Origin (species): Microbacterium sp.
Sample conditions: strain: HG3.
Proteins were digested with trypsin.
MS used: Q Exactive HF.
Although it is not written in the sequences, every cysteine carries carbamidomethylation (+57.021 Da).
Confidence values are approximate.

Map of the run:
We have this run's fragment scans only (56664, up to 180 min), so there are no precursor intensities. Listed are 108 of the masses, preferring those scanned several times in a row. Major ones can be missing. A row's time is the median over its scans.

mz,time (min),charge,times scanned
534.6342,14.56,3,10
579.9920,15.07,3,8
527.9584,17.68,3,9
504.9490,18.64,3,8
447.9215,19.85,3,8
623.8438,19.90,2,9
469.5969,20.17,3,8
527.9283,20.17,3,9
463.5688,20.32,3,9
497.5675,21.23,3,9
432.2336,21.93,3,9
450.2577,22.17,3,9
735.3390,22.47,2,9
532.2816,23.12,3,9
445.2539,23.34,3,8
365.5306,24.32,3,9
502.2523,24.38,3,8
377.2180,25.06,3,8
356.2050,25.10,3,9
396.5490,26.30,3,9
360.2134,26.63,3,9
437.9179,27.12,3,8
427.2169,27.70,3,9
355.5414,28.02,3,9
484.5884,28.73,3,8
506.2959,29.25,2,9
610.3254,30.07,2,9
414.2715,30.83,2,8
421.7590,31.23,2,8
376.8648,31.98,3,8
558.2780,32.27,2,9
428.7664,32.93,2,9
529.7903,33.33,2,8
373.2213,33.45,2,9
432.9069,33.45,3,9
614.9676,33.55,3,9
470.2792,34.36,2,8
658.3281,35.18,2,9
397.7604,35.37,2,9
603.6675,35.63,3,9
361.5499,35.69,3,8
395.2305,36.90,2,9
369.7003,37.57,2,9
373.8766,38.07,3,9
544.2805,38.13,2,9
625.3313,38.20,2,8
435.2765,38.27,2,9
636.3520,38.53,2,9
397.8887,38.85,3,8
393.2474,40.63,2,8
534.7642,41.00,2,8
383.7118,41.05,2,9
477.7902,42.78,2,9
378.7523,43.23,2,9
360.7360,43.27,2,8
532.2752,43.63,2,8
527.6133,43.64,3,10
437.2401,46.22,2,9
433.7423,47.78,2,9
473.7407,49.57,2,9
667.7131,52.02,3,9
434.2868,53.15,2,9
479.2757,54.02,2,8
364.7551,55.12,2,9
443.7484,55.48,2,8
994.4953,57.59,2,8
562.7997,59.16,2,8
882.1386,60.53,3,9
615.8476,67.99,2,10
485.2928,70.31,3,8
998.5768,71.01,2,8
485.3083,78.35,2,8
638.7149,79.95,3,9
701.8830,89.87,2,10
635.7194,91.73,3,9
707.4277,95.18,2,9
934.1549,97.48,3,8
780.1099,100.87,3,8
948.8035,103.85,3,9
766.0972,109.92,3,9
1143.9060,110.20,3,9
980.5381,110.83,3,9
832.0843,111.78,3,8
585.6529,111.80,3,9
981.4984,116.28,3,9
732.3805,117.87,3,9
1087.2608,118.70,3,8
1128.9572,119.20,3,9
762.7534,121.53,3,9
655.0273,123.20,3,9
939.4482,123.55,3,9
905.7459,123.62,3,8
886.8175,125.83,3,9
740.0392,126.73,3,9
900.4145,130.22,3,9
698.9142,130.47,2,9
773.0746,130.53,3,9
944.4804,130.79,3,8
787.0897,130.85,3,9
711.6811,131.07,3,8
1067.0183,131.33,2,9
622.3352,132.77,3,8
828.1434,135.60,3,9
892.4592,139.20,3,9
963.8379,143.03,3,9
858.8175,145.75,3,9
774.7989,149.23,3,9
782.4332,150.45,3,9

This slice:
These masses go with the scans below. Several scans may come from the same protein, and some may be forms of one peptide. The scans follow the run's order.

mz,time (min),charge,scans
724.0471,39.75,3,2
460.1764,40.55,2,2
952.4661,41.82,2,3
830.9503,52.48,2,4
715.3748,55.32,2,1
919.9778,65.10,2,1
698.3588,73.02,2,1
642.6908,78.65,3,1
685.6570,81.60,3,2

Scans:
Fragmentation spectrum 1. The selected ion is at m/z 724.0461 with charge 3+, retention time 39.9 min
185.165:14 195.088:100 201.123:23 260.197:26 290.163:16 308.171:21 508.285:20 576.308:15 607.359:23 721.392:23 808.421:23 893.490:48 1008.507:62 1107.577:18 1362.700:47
Sequence: HGISIVNSPGTVDAGYRGEIK
Chance of being right: 99%
Protein: dUTP diphosphatase (dut, A0ACD4BAU4, Microbacterium maritypicum)
Fragment matches:
- b2, 195.088
- y9, 1008.507
- y8, 893.490
- y13, 1362.700
- y2, 260.197
- IS internal, 201.123
- b8, 808.421
- b7, 721.392
- b6, 607.359
- b3, 308.171
- b5, 508.285
- y10, 1107.577
- b3-H2O, 290.163

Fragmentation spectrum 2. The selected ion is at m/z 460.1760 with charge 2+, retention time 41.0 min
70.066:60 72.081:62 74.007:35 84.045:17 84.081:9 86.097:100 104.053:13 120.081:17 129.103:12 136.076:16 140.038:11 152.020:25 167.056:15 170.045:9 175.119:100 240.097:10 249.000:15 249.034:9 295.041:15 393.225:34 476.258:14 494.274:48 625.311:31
Sequence: no reliable match

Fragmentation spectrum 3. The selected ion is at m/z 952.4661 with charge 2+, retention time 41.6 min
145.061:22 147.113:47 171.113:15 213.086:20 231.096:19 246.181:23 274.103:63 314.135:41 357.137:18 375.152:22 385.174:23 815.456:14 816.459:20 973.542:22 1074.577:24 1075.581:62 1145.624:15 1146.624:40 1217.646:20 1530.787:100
Sequence: SGETPTDAATSAAQGDVVVK
Chance of being right: 90%
Fragment matches:
- b3, 274.103
- y1, 147.113
- PTD internal, 314.135
- y11, 1074.577
- GETP internal, 385.174
- y2, 246.181
- y10, 973.542
- b4, 375.152
- b2, 145.061
- ET-H2O internal, 213.086
- ET internal, 231.096
- b4-H2O, 357.137
- y12, 1145.624
- y8, 815.456

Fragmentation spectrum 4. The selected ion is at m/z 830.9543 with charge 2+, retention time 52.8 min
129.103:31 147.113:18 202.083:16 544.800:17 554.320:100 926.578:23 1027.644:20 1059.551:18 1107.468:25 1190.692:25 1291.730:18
Sequence: SNPATYTGLLEPIR(+0.98)K
Chance of being right: 35%
Protein: Excinuclease ABC subunit UvrA (NMQ05_09100, A0ACD4BBH0, Microbacterium maritypicum), if the peptide is right
Fragment matches:
- y1-H2O, 129.103
- y10, 1190.692
- y8, 926.578
- y1, 147.113
- y11, 1291.730
- b2, 202.083

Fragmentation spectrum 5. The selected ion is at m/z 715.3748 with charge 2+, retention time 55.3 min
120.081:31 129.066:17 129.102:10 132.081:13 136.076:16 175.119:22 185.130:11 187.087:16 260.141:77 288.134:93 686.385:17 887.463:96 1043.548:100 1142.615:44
Sequence: TWVGVGGSPESVVR
Chance of being right: 90%
Protein: Oxidoreductase (MLI01_18640, A0A4Y4B859, Microbacterium maritypicum)
Fragment matches:
- y11, 1043.548
- y9, 887.463
- b2, 288.134
- a2, 260.141
- y12, 1142.615
- y1, 175.119
- y6, 686.385

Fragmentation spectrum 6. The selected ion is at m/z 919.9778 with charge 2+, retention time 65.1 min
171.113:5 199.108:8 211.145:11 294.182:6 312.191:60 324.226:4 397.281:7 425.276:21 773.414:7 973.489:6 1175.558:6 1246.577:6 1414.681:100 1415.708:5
Sequence: TPLLPAASDAEPLSTAER
Chance of being right: 90%
Fragment matches:
- y14, 1414.681
- b3, 312.191
- b4, 425.276
- PL internal, 211.145
- b2, 199.108
- a4, 397.281
- y7, 773.414
- b3-H2O, 294.182
- y11, 1175.558
- y9, 973.489
- a2, 171.113
- PLL internal, 324.226

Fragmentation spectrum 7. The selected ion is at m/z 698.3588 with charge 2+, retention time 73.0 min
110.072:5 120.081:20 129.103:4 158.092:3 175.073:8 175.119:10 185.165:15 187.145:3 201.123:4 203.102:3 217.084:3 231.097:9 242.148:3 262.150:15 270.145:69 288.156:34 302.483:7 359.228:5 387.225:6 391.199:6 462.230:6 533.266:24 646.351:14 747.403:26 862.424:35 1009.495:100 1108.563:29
Sequence: SSLVFDTIAAESR
Chance of being right: 99%
Protein: Excinuclease ABC subunit UvrA (NMQ05_09100, A0ACD4BBH0, Microbacterium maritypicum)
Fragment matches:
- y9, 1009.495
- b3-H2O, 270.145
- y8, 862.424
- b3, 288.156
- y10, 1108.563
- y7, 747.403
- y5, 533.266
- Imm-F, 120.081
- y2, 262.150
- y6, 646.351
- y1, 175.119
- b2, 175.073
- b4, 387.225
- y4, 462.230
- y3, 391.199
- a4, 359.228
- SL internal, 201.123
- y1-NH3, 158.092
- DT internal, 217.084

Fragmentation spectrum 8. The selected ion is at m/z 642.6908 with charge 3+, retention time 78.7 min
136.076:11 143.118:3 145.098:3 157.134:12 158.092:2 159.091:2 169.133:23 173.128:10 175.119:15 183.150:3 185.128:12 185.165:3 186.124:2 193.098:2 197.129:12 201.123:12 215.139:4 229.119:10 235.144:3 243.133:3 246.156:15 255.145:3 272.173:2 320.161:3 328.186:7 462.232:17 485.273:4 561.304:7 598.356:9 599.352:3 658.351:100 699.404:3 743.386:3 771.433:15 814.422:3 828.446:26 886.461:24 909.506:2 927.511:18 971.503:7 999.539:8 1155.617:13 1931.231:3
Sequence: LAGKDITEVLDLPVSEAR
Chance of being right: 99%
Protein: Excinuclease ABC subunit UvrA (NMQ05_09100, A0ACD4BBH0, Microbacterium maritypicum)
Fragment matches:
- y6, 658.351
- b8, 828.446
- y8, 886.461
- PV-CO internal, 169.133
- b9, 927.511
- y4, 462.232
- y2, 246.156
- y1, 175.119
- y7, 771.433
- b11, 1155.617
- DI-CO internal, 201.123
- b2, 185.128
- a2, 157.134
- PV internal, 197.129
- DI internal, 229.119
- b6, 598.356
- y9, 999.539
- y5, 561.304
- VLD internal, 328.186
- b5, 485.273
- IT internal, 215.139
- b7, 699.404
- y1-NH3, 158.092
- b9-H2O, 909.506
- GK internal, 186.124

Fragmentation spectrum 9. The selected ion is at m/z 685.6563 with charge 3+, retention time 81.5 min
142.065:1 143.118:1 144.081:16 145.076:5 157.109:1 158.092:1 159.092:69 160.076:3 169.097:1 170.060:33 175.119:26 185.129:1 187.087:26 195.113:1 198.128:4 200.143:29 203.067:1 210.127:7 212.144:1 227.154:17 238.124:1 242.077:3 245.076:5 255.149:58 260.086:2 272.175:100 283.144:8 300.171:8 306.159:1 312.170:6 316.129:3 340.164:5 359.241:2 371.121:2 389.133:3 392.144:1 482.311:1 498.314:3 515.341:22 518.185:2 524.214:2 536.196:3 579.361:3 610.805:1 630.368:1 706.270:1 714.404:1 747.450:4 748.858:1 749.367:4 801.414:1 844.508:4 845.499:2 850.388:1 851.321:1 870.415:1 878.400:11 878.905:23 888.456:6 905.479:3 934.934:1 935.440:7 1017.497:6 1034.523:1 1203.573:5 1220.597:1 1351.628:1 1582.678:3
Sequence: WIGSDEFWESSTDALRR
Chance of being right: 99%
Fragment matches:
- a2, 272.175
- Imm-W, 159.092
- y1, 175.119
- y4, 515.341
- y15²⁺, 878.400
- b2, 300.171
- y8-NH3, 888.456
- y9-NH3, 1017.497
- y10-NH3, 1203.573
- DE internal, 245.076
- y8, 905.479
- GSD-H2O internal, 242.077
- GSDE internal, 389.133
- WE internal, 316.129
- y4-NH3, 498.314
- GSD internal, 260.086
- y12²⁺, 748.858
- y5, 630.368
- y7-NH3, 801.414
- DEF internal, 392.144
- y16²⁺, 934.934
- y10, 1220.597
- y10²⁺, 610.805
- y9, 1034.523
- AL internal, 185.129
- SD internal, 203.067
- y1-H2O, 157.109
- y1-NH3, 158.092

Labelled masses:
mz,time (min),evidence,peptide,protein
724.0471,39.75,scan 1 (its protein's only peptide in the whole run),HGISIVNSPGTVDAGYRGEIK,dut (rests on one peptide)
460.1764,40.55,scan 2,unknown,-
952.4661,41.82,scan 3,SGETPTDAATSAAQGDVVVK,-
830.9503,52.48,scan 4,SNPATYTGLLEPIR(+0.98)K (only a guess),"Excinuclease ABC subunit UvrA (A0ACD4BBH0), if the peptide is right"
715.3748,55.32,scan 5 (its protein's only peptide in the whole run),TWVGVGGSPESVVR,Oxidoreductase (A0A4Y4B859) (rests on one peptide)
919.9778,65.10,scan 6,TPLLPAASDAEPLSTAER,-
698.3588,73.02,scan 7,SSLVFDTIAAESR,Excinuclease ABC subunit UvrA (A0ACD4BBH0)
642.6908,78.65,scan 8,LAGKDITEVLDLPVSEAR,Excinuclease ABC subunit UvrA (A0ACD4BBH0)
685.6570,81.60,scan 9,WIGSDEFWESSTDALRR,-

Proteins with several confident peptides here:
- Scans 7 and 8: 2 peptides of Excinuclease ABC subunit UvrA (NMQ05_09100, A0ACD4BBH0, Microbacterium maritypicum). These scans cover residues 48-60 and 622-639 of its 785 residues. Scan 4 may belong here too.